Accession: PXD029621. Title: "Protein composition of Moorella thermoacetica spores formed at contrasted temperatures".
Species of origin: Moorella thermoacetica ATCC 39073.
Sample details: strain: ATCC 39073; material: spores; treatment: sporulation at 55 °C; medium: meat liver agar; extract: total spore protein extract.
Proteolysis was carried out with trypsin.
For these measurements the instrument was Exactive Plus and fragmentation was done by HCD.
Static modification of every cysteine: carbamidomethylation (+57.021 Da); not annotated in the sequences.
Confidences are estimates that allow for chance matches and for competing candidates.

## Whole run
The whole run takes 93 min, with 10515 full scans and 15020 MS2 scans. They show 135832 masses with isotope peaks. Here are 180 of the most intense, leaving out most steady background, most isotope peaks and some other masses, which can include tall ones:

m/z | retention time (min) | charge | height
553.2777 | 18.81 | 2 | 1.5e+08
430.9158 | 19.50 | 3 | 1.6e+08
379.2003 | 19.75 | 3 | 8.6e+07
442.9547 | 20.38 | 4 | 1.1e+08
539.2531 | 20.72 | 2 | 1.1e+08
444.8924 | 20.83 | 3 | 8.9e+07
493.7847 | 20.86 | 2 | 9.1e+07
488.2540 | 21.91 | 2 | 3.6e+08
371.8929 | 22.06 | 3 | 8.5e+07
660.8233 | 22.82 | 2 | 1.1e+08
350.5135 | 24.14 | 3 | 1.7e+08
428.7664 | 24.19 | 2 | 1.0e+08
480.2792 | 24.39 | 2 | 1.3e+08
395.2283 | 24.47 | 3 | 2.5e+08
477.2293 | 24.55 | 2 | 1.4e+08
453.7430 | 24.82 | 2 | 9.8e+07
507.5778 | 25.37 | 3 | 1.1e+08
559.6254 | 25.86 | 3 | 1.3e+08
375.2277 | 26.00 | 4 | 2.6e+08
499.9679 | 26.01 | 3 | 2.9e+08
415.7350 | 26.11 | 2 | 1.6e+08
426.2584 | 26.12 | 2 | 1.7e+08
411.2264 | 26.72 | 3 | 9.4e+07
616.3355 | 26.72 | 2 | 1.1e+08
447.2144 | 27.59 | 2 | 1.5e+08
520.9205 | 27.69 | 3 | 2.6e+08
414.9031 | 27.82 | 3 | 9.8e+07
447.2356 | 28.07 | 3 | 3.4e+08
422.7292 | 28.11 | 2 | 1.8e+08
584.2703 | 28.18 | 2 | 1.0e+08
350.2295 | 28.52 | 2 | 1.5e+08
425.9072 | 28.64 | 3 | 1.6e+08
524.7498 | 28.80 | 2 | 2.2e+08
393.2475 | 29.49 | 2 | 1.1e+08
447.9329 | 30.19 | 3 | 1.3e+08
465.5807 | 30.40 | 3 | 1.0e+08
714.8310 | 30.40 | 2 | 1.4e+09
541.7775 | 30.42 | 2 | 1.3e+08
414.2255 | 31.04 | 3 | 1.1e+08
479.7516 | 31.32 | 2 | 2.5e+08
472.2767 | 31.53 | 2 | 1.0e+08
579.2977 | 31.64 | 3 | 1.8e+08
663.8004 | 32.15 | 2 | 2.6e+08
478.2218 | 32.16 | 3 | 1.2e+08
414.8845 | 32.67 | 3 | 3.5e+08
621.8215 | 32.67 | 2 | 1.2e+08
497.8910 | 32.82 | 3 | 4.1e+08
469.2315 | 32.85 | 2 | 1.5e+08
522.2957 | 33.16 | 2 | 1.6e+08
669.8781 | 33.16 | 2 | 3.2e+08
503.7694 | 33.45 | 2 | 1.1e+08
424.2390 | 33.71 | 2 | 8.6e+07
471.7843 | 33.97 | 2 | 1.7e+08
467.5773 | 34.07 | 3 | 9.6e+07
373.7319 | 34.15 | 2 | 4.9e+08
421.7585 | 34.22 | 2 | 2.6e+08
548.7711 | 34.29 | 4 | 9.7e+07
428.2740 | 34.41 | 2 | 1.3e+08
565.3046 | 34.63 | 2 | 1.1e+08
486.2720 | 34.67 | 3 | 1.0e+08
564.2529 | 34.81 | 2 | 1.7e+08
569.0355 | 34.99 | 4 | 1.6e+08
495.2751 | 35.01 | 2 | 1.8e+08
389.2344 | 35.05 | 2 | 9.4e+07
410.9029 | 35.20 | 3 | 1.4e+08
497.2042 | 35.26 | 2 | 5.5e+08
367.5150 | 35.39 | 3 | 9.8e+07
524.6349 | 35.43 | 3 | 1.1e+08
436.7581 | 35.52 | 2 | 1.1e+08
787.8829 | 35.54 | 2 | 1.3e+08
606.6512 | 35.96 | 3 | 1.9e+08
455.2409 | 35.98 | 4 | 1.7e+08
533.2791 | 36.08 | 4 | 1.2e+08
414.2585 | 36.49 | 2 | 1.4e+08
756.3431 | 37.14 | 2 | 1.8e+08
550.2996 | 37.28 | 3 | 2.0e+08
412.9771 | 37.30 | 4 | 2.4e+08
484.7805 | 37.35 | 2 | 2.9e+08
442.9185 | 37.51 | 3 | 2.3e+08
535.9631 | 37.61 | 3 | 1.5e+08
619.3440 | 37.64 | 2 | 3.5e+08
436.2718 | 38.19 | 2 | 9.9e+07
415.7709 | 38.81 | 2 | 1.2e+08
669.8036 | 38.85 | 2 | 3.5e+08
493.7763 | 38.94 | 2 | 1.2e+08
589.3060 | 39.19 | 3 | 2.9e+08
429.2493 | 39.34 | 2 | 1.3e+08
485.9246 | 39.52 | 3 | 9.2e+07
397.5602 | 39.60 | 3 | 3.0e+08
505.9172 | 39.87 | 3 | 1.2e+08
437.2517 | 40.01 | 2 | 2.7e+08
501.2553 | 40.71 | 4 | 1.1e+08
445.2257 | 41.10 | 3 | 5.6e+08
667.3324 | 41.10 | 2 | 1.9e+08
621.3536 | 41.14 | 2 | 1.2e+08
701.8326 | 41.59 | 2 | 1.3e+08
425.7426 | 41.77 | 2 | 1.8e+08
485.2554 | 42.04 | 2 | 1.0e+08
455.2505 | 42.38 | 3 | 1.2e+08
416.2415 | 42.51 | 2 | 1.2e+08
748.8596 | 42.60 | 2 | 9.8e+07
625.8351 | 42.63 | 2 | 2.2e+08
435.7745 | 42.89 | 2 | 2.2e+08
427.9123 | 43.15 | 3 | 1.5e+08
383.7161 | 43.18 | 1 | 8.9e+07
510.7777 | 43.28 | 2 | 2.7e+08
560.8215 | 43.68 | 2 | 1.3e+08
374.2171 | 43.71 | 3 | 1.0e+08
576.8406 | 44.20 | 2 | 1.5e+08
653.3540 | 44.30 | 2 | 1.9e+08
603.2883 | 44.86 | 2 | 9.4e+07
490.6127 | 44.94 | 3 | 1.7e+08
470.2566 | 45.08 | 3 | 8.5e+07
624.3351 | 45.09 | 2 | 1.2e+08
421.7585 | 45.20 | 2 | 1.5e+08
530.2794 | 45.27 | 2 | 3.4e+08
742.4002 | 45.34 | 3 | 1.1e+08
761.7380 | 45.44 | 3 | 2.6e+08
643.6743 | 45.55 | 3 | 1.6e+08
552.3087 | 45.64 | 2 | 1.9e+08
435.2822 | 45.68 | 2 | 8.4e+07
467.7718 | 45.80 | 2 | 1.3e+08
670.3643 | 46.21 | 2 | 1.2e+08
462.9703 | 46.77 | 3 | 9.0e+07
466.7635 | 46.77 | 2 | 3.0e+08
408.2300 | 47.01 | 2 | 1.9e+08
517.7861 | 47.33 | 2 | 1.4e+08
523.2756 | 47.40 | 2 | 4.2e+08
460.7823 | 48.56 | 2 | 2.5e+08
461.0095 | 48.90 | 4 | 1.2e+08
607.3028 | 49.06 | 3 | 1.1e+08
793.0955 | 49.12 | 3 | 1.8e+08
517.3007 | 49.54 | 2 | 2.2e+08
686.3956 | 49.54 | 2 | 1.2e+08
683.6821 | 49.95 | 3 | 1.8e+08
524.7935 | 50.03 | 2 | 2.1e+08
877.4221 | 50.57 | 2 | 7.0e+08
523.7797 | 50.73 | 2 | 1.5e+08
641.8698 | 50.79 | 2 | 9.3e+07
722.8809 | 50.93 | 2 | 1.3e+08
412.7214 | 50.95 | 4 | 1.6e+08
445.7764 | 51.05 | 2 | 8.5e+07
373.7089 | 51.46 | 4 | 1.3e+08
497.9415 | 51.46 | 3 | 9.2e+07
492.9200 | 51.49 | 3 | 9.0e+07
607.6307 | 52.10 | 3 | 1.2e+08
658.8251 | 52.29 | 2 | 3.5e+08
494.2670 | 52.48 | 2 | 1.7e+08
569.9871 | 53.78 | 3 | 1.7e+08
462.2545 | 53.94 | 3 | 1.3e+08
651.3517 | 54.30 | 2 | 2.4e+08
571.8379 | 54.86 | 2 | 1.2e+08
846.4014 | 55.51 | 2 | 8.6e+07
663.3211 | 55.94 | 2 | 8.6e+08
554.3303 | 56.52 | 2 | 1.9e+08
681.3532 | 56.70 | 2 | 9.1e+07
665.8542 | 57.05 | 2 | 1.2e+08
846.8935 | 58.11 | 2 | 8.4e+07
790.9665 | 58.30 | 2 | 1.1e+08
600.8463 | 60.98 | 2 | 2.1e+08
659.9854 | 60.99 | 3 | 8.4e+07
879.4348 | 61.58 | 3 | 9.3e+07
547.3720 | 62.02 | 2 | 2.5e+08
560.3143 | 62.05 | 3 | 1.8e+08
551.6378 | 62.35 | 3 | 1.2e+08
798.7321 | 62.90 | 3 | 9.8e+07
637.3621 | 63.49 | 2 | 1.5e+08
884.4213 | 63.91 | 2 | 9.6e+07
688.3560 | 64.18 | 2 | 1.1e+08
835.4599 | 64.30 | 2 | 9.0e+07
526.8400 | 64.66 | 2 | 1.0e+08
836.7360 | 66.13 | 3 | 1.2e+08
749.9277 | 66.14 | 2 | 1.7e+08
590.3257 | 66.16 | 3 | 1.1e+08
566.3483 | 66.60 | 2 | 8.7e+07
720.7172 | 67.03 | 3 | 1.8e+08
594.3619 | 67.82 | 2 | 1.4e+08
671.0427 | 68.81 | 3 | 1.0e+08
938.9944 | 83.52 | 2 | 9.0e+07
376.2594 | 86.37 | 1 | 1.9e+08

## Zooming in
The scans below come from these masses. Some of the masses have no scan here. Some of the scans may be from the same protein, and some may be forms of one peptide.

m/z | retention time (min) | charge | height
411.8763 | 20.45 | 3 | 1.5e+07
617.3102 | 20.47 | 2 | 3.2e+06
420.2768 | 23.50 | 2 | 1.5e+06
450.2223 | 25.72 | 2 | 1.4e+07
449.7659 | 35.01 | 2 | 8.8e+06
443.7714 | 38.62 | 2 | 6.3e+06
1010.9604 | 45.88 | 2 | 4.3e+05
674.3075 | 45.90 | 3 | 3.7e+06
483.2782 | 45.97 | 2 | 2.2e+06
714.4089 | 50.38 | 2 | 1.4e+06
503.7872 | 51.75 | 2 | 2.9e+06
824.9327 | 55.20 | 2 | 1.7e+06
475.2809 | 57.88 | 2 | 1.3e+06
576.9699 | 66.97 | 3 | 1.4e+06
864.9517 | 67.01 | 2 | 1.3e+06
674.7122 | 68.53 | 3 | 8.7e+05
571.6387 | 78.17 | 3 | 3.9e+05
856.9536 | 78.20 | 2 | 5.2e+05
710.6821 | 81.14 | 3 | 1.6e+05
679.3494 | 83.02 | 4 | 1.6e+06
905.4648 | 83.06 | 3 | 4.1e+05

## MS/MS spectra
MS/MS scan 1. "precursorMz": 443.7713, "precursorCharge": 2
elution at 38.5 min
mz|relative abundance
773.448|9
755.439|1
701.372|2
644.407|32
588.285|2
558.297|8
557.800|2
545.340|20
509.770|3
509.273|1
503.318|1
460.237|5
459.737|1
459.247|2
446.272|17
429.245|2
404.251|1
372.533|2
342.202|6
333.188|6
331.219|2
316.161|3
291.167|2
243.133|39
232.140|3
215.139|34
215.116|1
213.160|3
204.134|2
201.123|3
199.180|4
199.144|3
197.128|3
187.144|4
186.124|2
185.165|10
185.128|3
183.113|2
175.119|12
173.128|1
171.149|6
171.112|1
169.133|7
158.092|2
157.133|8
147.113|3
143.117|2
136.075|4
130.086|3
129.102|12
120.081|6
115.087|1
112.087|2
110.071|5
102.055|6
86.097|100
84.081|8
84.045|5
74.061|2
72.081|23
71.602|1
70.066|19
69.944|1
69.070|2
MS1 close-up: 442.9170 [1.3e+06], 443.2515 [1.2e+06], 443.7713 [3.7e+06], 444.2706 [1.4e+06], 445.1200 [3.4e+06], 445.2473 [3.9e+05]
Top candidate: IEVVLTGR [0.99]
Ions assigned: {"y1": 175.119, "y2": 232.140, "y3": 333.188, "y4": 446.272, "y5": 545.340, "y6": 644.407, "y7": 773.448, "b2": 243.133, "b3": 342.202, "y1-NH3": 158.092, "y2-NH3": 215.116, "y3-NH3": 316.161, "y4-NH3": 429.245, "y7-H2O": 755.439, "a2": 215.139, "int VV-CO": 171.149, "int VL-CO": 185.165, "int VV": 199.144, "int VL": 213.160, "imm V": 72.081, "imm T": 74.061, "imm E-H2O": 84.045, "imm L/I": 86.097, "imm E": 102.055, "imm R-NH3": 112.087}

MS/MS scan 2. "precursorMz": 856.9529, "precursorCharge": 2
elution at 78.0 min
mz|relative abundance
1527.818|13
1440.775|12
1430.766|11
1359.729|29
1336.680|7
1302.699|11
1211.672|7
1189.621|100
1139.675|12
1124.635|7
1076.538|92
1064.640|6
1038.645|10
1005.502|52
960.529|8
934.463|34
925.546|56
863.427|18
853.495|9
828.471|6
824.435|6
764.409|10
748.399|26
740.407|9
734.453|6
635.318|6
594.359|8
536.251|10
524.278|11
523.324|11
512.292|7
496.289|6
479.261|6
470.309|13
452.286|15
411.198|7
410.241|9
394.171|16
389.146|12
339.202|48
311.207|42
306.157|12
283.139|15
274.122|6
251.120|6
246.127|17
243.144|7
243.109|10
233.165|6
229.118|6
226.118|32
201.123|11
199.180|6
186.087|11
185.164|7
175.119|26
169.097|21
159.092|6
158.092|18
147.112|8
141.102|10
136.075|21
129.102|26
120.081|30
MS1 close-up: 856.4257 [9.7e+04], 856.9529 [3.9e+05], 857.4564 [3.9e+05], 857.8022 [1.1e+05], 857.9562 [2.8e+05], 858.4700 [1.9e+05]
Top candidate: NAPAGIIAAADLVTEMR [0.99]
Ions assigned: {"y1": 175.119, "y2": 306.157, "y4": 536.251, "y5": 635.318, "y6": 748.399, "y7": 863.427, "y8": 934.463, "y9": 1005.502, "y10": 1076.538, "y11": 1189.621, "y12": 1302.699, "y13": 1359.729, "y14": 1430.766, "y15": 1527.818, "y15²⁺": 764.409, "b2": 186.087, "b3": 283.139, "b5": 411.198, "b6": 524.278, "b5-NH3": 394.171, "a2": 158.092, "a6": 496.289, "int AP-CO": 141.102, "int AP": 169.097, "int VT": 201.123, "int PAG": 226.118, "int DL": 229.118, "int PAGI": 339.202, "int PAGII": 452.286, "int PAGIIA": 523.324}

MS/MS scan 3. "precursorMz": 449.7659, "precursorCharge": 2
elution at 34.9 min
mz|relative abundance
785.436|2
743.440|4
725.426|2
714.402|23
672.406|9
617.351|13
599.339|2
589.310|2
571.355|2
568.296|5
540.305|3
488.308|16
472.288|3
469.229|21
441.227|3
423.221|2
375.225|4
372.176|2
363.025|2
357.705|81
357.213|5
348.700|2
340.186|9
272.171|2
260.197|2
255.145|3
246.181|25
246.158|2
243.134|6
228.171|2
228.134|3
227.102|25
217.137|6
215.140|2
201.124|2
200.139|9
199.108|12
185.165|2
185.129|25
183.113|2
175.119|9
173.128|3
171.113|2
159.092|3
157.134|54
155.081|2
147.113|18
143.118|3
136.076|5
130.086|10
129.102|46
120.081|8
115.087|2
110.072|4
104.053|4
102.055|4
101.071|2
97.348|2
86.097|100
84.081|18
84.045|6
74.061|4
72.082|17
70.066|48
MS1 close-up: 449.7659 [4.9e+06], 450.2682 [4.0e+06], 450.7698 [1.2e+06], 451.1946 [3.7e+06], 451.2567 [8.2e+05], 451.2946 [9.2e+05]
Top candidate: LAPEIEVK [0.99]
Ions assigned: {"y1": 147.113, "y2": 246.181, "y3": 375.225, "y4": 488.308, "y5": 617.351, "y6": 714.402, "y6²⁺": 357.705, "y7": 785.436, "b2": 185.129, "y1-H2O": 129.102, "y1-NH3": 130.086, "y2-H2O": 228.171, "y3-H2O": 357.213, "y5-H2O": 599.339, "y6-H2O²⁺": 348.700, "a2": 157.134, "int PE-CO": 199.108, "int EI-CO": 215.140, "int PE": 227.102, "int EI": 243.134, "int PEI": 340.186, "int EIE": 372.176, "int PEIE": 469.229, "int PEIEV": 568.296, "imm P": 70.066, "imm V": 72.082, "imm E-H2O": 84.045, "imm K-NH3": 84.081, "imm L/I": 86.097, "imm E": 102.055}

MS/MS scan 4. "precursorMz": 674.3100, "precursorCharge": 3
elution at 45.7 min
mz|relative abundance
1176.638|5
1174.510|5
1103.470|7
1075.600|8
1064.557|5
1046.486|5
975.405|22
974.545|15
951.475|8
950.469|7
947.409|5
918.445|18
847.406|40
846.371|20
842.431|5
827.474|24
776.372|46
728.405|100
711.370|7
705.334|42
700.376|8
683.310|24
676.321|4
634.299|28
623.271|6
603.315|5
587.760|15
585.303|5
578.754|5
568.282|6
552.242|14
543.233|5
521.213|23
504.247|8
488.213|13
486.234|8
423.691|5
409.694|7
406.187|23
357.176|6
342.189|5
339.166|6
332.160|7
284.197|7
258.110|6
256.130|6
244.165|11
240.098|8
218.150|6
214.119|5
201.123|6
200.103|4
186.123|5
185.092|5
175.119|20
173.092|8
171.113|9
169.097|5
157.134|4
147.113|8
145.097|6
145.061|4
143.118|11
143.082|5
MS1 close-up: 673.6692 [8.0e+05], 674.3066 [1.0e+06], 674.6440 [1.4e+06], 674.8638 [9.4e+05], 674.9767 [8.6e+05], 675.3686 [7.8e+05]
Top candidate: GGARPEDYEQAAAALDCAR [0.99]
Ions assigned: {"y1": 175.119, "y3": 406.187, "y4": 521.213, "y5": 634.299, "y6": 705.334, "y7": 776.372, "y8": 847.406, "y9": 918.445, "b4": 342.189, "b6": 568.282, "b7": 683.310, "b8": 846.371, "b8²⁺": 423.691, "b9": 975.405, "b9²⁺": 488.213, "b10": 1103.470, "b10²⁺": 552.242, "b11": 1174.510, "b11²⁺": 587.760, "b12²⁺": 623.271, "b10-H2O²⁺": 543.233, "b11-H2O²⁺": 578.754, "int AA": 143.082, "int QA": 200.103, "int AAA": 214.119, "int EQ-H2O": 240.098, "int EQ": 258.110}

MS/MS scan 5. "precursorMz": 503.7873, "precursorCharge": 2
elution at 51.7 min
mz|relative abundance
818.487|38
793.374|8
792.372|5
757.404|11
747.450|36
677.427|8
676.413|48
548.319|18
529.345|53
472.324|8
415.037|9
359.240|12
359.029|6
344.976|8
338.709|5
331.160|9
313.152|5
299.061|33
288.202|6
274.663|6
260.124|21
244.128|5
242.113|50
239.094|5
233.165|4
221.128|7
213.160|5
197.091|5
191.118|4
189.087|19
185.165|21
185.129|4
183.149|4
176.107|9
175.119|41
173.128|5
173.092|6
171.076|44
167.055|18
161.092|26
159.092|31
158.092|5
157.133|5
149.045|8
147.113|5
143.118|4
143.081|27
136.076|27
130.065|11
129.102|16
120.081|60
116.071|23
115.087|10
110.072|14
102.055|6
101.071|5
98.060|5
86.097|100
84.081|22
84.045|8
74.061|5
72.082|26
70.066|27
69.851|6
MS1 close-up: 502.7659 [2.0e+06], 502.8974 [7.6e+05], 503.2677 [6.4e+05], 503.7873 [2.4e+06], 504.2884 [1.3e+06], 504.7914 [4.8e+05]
Top candidate: STAAFGLALR [0.99]
Ions assigned: {"y1": 175.119, "y2": 288.202, "y3": 359.240, "y4": 472.324, "y5": 529.345, "y6": 676.413, "y6²⁺": 338.709, "y7": 747.450, "y8": 818.487, "b2": 189.087, "b3": 260.124, "b4": 331.160, "y1-NH3": 158.092, "b2-H2O": 171.076, "b3-H2O": 242.113, "b4-H2O": 313.152, "a2": 161.092, "int AA-CO": 115.087, "int AA": 143.081, "int LA-CO": 157.133, "int TA": 173.092, "int LA": 185.129, "int TAA": 244.128, "imm T": 74.061, "imm L/I": 86.097, "imm F": 120.081}

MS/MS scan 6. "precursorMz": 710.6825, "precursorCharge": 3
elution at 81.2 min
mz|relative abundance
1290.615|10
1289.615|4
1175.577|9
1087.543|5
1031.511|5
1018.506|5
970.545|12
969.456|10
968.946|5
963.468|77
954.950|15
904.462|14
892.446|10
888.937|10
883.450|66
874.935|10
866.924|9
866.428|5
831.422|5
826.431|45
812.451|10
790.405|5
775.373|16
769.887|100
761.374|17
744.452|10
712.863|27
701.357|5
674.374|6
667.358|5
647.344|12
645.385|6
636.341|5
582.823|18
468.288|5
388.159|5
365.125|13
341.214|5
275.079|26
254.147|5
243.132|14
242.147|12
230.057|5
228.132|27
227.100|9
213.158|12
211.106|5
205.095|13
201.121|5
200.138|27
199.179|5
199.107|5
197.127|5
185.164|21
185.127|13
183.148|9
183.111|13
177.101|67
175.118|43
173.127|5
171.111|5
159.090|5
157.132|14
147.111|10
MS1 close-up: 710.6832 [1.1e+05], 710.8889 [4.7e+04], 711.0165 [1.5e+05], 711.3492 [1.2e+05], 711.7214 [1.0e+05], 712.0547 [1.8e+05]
Top candidate: GFCNINMEAIMLEYIRR [0.99]
Ions assigned: {"y1": 175.118, "y9²⁺": 582.823, "y10²⁺": 647.344, "y11²⁺": 712.863, "y12²⁺": 769.887, "y13²⁺": 826.431, "y14²⁺": 883.450, "y15²⁺": 963.468, "b2": 205.095, "b3": 365.125, "y12-NH3²⁺": 761.374, "y14-NH3²⁺": 874.935, "y15-NH3²⁺": 954.950, "b16-H2O²⁺": 969.456, "a2": 177.101, "int AI-CO": 157.132, "int AI": 185.127, "int NI-CO": 200.138, "int NI": 228.132, "int LE": 243.132, "int CN": 275.079, "int CNI": 388.159}

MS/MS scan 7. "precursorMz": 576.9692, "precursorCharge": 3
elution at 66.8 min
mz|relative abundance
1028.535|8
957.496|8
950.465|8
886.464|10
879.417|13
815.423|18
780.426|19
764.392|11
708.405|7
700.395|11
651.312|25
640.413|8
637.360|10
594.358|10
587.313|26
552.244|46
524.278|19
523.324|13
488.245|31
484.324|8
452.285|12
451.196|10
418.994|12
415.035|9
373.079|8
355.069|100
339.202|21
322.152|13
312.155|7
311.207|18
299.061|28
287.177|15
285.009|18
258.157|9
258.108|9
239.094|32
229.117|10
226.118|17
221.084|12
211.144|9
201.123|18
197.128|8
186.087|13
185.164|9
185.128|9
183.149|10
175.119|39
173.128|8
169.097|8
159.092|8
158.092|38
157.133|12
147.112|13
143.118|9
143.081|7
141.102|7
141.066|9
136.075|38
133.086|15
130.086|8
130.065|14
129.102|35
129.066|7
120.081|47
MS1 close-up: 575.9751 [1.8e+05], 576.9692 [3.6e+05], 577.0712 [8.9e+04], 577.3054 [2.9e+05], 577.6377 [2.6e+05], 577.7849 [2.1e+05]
Relative to scan 2, the neutral mass is about 15.99 Da heavier. Shared peaks include scan 2's b2, b6 and y1. Shifted by that mass: that scan's y2 to 322.152, y4 to 552.244, y5 to 651.312, y6 to 764.392, y7 to 879.417.
Top candidate: NAPAGIIAAADLVTEM(ox)R [0.99]
Ions assigned: {"y1": 175.119, "y2": 322.152, "y3": 451.196, "y4": 552.244, "y5": 651.312, "y6": 764.392, "y7": 879.417, "y8": 950.465, "b2": 186.087, "b6": 524.278, "b7": 637.360, "b8": 708.405, "y2-CH4SO": 258.157, "y4-CH4SO": 488.245, "y5-CH4SO": 587.313, "y6-CH4SO": 700.395, "y7-CH4SO": 815.423, "y8-CH4SO": 886.464, "y9-CH4SO": 957.496, "y10-CH4SO": 1028.535, "a2": 158.092, "int PAG": 226.118, "int AAD": 258.108, "int PAGI": 339.202, "int PAGII": 452.285, "int PAGIIA": 523.324}

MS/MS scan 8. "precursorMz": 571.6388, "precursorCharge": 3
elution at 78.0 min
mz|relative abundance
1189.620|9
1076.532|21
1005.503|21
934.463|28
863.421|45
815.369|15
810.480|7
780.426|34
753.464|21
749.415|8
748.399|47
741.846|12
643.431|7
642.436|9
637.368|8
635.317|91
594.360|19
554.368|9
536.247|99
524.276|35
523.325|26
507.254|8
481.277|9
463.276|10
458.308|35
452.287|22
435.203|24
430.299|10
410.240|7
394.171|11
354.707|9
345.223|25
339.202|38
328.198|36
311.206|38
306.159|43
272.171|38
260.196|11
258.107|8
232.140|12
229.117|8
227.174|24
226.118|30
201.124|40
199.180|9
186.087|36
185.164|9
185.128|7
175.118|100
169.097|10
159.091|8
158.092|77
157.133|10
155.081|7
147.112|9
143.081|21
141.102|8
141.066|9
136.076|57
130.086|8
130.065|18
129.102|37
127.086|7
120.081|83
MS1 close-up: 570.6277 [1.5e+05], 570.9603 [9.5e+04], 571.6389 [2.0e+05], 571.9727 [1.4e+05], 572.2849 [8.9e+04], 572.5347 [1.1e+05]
The same neutral mass as scan 2, at another charge and at about the same time. Shared peaks include that scan's y4, y5, y6, y7, y8, y9, y10 and y11.
Top candidate: NAPAGIIAAADLVTEMR [0.99]
Ions assigned: {"y1": 175.118, "y2": 306.159, "y3": 435.203, "y4": 536.247, "y5": 635.317, "y6": 748.399, "y7": 863.421, "y8": 934.463, "y9": 1005.503, "y10": 1076.532, "y11": 1189.620, "b2": 186.087, "b6": 524.276, "b7": 637.368, "b5-NH3": 394.171, "b6-NH3": 507.254, "a2": 158.092, "int AP-CO": 141.102, "int AA": 143.081, "int IA-CO": 157.133, "int AP": 169.097, "int IA": 185.128, "int II-CO": 199.180, "int VT": 201.124, "int PAG": 226.118, "int II": 227.174, "int DL": 229.117, "int AAD": 258.107, "int PAGI": 339.202, "int PAGII": 452.287, "int PAGIIA": 523.325}

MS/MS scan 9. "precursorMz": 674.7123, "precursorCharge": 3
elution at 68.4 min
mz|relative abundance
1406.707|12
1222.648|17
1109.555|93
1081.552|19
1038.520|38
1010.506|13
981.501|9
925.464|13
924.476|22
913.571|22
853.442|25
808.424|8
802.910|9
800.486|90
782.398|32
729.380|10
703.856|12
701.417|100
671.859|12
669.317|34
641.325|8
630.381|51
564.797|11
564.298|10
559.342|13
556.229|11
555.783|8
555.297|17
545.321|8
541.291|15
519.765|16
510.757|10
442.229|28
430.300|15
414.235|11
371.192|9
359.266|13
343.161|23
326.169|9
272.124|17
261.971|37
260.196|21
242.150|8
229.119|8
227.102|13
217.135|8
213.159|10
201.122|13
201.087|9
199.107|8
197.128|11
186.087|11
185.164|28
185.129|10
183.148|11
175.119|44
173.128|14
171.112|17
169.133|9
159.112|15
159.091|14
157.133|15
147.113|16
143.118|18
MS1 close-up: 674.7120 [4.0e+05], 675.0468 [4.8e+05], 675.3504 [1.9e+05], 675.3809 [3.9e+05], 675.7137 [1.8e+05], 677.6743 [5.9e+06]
Top candidate: TTESHLIAAGGAIVAAEAVLK [0.99]
Ions assigned: {"y1": 147.113, "y2": 260.196, "y3": 359.266, "y4": 430.300, "y5": 559.342, "y6": 630.381, "y7": 701.417, "y8": 800.486, "y9": 913.571, "b5": 556.229, "b6": 669.317, "b7": 782.398, "b8": 853.442, "b9": 924.476, "b10": 981.501, "b11": 1038.520, "b11²⁺": 519.765, "b12": 1109.555, "b13": 1222.648, "b11-H2O²⁺": 510.757, "a6": 641.325, "int VA-CO": 143.118, "int IA-CO": 157.133, "int VA": 171.112, "int IA": 185.129, "int IV-CO": 185.164, "int AGG": 186.087, "int AE": 201.087, "int IV": 213.159, "int GAI": 242.150, "int AAE": 272.124, "int AAEA": 343.161, "int VAAE": 371.192}

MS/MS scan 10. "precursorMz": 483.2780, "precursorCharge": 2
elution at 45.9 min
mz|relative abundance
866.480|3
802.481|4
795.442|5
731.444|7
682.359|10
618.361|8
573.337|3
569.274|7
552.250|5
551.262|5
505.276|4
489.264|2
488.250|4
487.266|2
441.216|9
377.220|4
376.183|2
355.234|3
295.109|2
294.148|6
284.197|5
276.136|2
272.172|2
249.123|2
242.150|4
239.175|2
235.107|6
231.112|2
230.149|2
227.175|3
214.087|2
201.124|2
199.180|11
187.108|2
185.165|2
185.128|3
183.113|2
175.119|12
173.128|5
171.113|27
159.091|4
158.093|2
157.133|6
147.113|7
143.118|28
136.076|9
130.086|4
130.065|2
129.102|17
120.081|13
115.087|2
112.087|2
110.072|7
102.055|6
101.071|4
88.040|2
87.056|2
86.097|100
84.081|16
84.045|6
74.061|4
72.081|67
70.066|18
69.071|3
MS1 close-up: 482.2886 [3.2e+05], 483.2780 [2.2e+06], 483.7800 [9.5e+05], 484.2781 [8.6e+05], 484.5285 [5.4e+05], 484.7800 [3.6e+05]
Top candidate: VAIIQFM(ox)K [0.99]
Ions assigned: {"y1": 147.113, "y2": 294.148, "y3": 441.216, "y4": 569.274, "y5": 682.359, "y6": 795.442, "y7": 866.480, "b2": 171.113, "b3": 284.197, "y1-H2O": 129.102, "y1-NH3": 130.086, "y2-CH4SO": 230.149, "y2-H2O": 276.136, "y3-CH4SO": 377.220, "y4-CH4SO": 505.276, "y4-H2O": 551.262, "y4-NH3": 552.250, "y5-CH4SO": 618.361, "y6-CH4SO": 731.444, "y7-CH4SO": 802.481, "a2": 143.118, "int AI-CO": 157.133, "int AI": 185.128, "int II-CO": 199.180, "int II": 227.175, "int IQ": 242.150, "int FM(ox)": 295.109, "int IIQ": 355.234, "imm V": 72.081, "imm Q-NH3": 84.045, "imm K-NH3": 84.081, "imm L/I": 86.097, "imm Q": 101.071, "imm F": 120.081}

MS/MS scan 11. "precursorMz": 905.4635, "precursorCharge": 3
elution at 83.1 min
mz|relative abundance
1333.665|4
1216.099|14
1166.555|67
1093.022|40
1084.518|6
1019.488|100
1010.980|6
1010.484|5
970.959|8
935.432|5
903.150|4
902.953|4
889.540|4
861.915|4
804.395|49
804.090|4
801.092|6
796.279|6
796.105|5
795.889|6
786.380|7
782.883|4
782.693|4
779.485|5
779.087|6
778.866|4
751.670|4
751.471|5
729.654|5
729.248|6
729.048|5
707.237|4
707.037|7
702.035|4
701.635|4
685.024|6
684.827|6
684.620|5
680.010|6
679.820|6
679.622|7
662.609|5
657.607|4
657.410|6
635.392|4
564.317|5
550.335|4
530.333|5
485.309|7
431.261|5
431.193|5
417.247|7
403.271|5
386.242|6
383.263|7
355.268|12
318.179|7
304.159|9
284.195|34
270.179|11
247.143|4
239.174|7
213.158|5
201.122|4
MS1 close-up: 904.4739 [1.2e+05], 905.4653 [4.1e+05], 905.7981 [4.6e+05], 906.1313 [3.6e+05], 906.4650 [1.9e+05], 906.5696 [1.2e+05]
Top candidate: LGLVFFPAFDWAISPTHPEREER [0.90]
Ions assigned: {"y2": 304.159, "y13²⁺": 804.395, "y14²⁺": 861.915, "y15²⁺": 935.432, "y16²⁺": 970.959, "y17²⁺": 1019.488, "y18²⁺": 1093.022, "y19²⁺": 1166.555, "y20²⁺": 1216.099, "b3": 284.195, "b4": 383.263, "b5": 530.333, "y13-NH3²⁺": 795.889, "y17-H2O²⁺": 1010.484, "y17-NH3²⁺": 1010.980, "y18-NH3²⁺": 1084.518, "a4": 355.268, "int IS": 201.122, "int LV": 213.158, "int VF": 247.143, "int GLV": 270.179, "int GLVF": 417.247, "int PAFD": 431.193}

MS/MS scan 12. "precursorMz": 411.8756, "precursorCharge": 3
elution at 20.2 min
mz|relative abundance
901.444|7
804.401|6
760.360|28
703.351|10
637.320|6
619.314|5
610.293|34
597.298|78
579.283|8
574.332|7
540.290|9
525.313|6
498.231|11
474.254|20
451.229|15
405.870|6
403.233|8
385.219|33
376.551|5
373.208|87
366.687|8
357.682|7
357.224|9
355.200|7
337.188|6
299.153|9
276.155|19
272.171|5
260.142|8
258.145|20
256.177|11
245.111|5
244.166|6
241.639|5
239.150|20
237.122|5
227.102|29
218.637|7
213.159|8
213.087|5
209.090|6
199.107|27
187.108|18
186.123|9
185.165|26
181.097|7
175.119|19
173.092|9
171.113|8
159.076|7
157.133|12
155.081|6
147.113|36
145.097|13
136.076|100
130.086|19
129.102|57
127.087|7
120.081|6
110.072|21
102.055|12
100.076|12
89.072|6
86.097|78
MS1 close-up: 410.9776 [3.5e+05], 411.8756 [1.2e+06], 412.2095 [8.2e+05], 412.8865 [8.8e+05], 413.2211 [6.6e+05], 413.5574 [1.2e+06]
Top candidate: VREPDYTPEK [0.99]
Ions assigned: {"y1": 147.113, "y2": 276.155, "y3": 373.208, "y3²⁺": 187.108, "y4": 474.254, "y5": 637.320, "b2": 256.177, "b3": 385.219, "b4²⁺": 241.639, "b5": 597.298, "b5²⁺": 299.153, "b6": 760.360, "y1-H2O": 129.102, "y1-NH3": 130.086, "y2-H2O": 258.145, "y3-H2O": 355.200, "y5-H2O": 619.314, "b2-NH3": 239.150, "b2-NH3²⁺": 120.081, "b5-H2O": 579.283, "a3": 357.224, "precursor-H2O³⁺": 405.870, "int TP-CO": 171.113, "int TP-H2O": 181.097, "int TP": 199.107, "int EP-H2O": 209.090, "int PD": 213.087, "int EP": 227.102, "int REPD": 498.231, "imm E": 102.055, "imm Y": 136.076}

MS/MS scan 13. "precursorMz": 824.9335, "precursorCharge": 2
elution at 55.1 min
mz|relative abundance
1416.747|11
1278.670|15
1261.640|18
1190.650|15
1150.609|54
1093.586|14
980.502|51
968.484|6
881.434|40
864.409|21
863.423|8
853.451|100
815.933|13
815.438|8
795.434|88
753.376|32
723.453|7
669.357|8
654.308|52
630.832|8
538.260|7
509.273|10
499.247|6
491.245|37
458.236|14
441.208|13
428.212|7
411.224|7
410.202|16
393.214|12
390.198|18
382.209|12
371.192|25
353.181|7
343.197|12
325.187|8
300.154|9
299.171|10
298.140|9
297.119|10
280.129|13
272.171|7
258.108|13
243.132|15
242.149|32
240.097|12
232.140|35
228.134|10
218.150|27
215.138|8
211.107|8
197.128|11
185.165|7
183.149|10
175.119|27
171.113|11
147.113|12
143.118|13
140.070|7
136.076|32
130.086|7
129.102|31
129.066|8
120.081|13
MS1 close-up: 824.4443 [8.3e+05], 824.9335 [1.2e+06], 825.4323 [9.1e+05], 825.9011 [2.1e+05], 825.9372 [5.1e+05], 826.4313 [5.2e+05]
Top candidate: AGLEQGLVQVYTGDAK [0.99]
Ions assigned: {"y1": 147.113, "y2": 218.150, "y4": 390.198, "y5": 491.245, "y6": 654.308, "y7": 753.376, "y8": 881.434, "y9": 980.502, "y10": 1093.586, "y11": 1150.609, "y12": 1278.670, "b2": 129.066, "b3": 242.149, "b4": 371.192, "b5": 499.247, "b7": 669.357, "y1-H2O": 129.102, "y1-NH3": 130.086, "y8-H2O": 863.423, "y8-NH3": 864.409, "y12-NH3": 1261.640, "y12-H2O²⁺": 630.832, "b4-H2O": 353.181, "b6-H2O": 538.260, "a4": 343.197, "int GL-CO": 143.118, "int GL": 171.113, "int LE-CO": 215.138, "int VQ": 228.134, "int EQ-H2O": 240.097, "int LE": 243.132, "int EQ": 258.108, "int QGL": 299.171, "int GLE": 300.154, "int GLEQ": 428.212, "imm Y": 136.076}

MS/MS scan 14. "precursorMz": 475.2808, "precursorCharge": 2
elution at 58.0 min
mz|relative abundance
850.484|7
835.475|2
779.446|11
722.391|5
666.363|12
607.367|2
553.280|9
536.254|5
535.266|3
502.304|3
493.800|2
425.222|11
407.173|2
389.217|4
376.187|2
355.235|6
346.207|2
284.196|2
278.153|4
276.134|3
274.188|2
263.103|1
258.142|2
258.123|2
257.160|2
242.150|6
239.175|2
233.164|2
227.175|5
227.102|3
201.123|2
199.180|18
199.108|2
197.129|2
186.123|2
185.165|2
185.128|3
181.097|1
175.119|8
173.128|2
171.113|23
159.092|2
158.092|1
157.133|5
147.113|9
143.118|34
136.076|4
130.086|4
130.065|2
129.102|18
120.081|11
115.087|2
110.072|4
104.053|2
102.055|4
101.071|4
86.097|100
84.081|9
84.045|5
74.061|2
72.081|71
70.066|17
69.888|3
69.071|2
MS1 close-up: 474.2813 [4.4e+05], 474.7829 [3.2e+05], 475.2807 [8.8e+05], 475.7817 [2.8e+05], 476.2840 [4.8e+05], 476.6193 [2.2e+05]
Compared with scan 10, the neutral mass is about 15.99 Da lighter. The peaks in common include that scan's b2, b3 and y1. Moved by the same mass: scan 10's y2 to 278.153, y3 to 425.222, y4 to 553.280, y5 to 666.363, y6 to 779.446.
Top candidate: VAIIQFMK [0.99]
Ions assigned: {"y1": 147.113, "y2": 278.153, "y3": 425.222, "y4": 553.280, "y5": 666.363, "y6": 779.446, "y7": 850.484, "b2": 171.113, "b3": 284.196, "y1-H2O": 129.102, "y1-NH3": 130.086, "y4-H2O": 535.266, "y4-NH3": 536.254, "a2": 143.118, "int AI-CO": 157.133, "int AI": 185.128, "int II-CO": 199.180, "int II": 227.175, "int IQ": 242.150, "int QF": 276.134, "int IIQ": 355.235, "int IQF": 389.217, "int QFM": 407.173, "int IIQF": 502.304, "imm V": 72.081, "imm Q-NH3": 84.045, "imm K-NH3": 84.081, "imm L/I": 86.097, "imm Q": 101.071, "imm M": 104.053, "imm F": 120.081}

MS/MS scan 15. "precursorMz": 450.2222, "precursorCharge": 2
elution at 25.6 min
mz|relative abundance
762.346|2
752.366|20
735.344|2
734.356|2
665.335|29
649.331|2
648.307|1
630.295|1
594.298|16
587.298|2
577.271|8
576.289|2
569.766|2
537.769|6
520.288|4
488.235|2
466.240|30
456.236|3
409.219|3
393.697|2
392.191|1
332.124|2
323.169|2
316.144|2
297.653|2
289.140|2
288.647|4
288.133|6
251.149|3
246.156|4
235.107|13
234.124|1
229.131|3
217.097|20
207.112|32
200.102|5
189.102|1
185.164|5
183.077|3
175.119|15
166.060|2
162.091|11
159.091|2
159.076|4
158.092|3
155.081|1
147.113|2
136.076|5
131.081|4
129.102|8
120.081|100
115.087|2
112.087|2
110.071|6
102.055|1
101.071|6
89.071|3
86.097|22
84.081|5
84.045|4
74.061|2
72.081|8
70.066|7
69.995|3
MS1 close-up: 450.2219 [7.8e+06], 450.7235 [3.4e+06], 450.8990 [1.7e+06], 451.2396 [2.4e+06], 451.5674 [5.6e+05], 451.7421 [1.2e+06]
Top candidate: FSAQGYAR [0.99]
Ions assigned: {"y1": 175.119, "y2": 246.156, "y3": 409.219, "y4": 466.240, "y5": 594.298, "y5²⁺": 297.653, "y6": 665.335, "y7": 752.366, "b2": 235.107, "y1-NH3": 158.092, "y2-NH3": 229.131, "y3-NH3": 392.191, "y5-NH3": 577.271, "y5-NH3²⁺": 289.140, "y6-NH3": 648.307, "y7-H2O": 734.356, "y7-NH3": 735.344, "b2-H2O": 217.097, "b3-H2O": 288.133, "a2": 207.112, "int SA-CO": 131.081, "int SA": 159.076, "int AQ": 200.102, "imm Q-NH3": 84.045, "imm Q": 101.071, "imm R-NH3": 112.087, "imm F": 120.081, "imm Y": 136.076}

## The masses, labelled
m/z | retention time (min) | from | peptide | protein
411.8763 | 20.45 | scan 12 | VREPDYTPEK | Histone deacetylase superfamily (Q2RJT5)
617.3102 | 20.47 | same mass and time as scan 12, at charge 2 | VREPDYTPEK | Histone deacetylase superfamily (Q2RJT5)
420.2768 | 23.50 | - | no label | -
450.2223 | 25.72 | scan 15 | FSAQGYAR | Histone deacetylase superfamily (Q2RJT5)
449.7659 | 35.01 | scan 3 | LAPEIEVK | Cob(I)yrinic acid a,c-diamide adenosyltransferase (Q2RIS5)
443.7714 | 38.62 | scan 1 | IEVVLTGR | Cob(I)yrinic acid a,c-diamide adenosyltransferase (Q2RIS5)
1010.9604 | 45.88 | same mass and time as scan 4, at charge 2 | GGARPEDYEQAAAALDCAR | Cob(I)yrinic acid a,c-diamide adenosyltransferase (Q2RIS5)
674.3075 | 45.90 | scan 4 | GGARPEDYEQAAAALDCAR | Cob(I)yrinic acid a,c-diamide adenosyltransferase (Q2RIS5)
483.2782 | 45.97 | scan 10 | VAIIQFM(ox)K | Cob(I)yrinic acid a,c-diamide adenosyltransferase (Q2RIS5)
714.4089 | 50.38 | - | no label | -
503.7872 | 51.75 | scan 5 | STAAFGLALR | Cob(I)yrinic acid a,c-diamide adenosyltransferase (Q2RIS5)
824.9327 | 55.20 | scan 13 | AGLEQGLVQVYTGDAK | Cob(I)yrinic acid a,c-diamide adenosyltransferase (Q2RIS5)
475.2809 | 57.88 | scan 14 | VAIIQFMK | Cob(I)yrinic acid a,c-diamide adenosyltransferase (Q2RIS5)
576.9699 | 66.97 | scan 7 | NAPAGIIAAADLVTEM(ox)R | Cob(I)yrinic acid a,c-diamide adenosyltransferase (Q2RIS5)
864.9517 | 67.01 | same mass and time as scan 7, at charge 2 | NAPAGIIAAADLVTEM(ox)R | Cob(I)yrinic acid a,c-diamide adenosyltransferase (Q2RIS5)
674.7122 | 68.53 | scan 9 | TTESHLIAAGGAIVAAEAVLK | Histone deacetylase superfamily (Q2RJT5)
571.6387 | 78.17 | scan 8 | NAPAGIIAAADLVTEMR | Cob(I)yrinic acid a,c-diamide adenosyltransferase (Q2RIS5)
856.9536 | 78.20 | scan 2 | NAPAGIIAAADLVTEMR | Cob(I)yrinic acid a,c-diamide adenosyltransferase (Q2RIS5)
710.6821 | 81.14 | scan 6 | GFCNINMEAIMLEYIRR | Histone deacetylase superfamily (Q2RJT5)
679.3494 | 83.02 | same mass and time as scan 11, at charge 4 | LGLVFFPAFDWAISPTHPEREER | Histone deacetylase superfamily (Q2RJT5)
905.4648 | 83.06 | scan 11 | LGLVFFPAFDWAISPTHPEREER | Histone deacetylase superfamily (Q2RJT5)

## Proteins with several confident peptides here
- Scans 1, 2, 3, 4, 5, 7, 8, 10, 13 and 14: 7 peptides of Cob(I)yrinic acid a,c-diamide adenosyltransferase (Moth_1351, Q2RIS5). These scans cover residues 2-17, 20-29, 37-44, 57-64, 75-93 and 134-158 of its 176 residues.
- Scans 6, 9, 11, 12 and 15: 5 peptides of Histone deacetylase superfamily (Moth_0989, Q2RJT5). These scans cover residues 8-30, 76-96, 122-138, 252-259 and 300-309 of its 437 residues.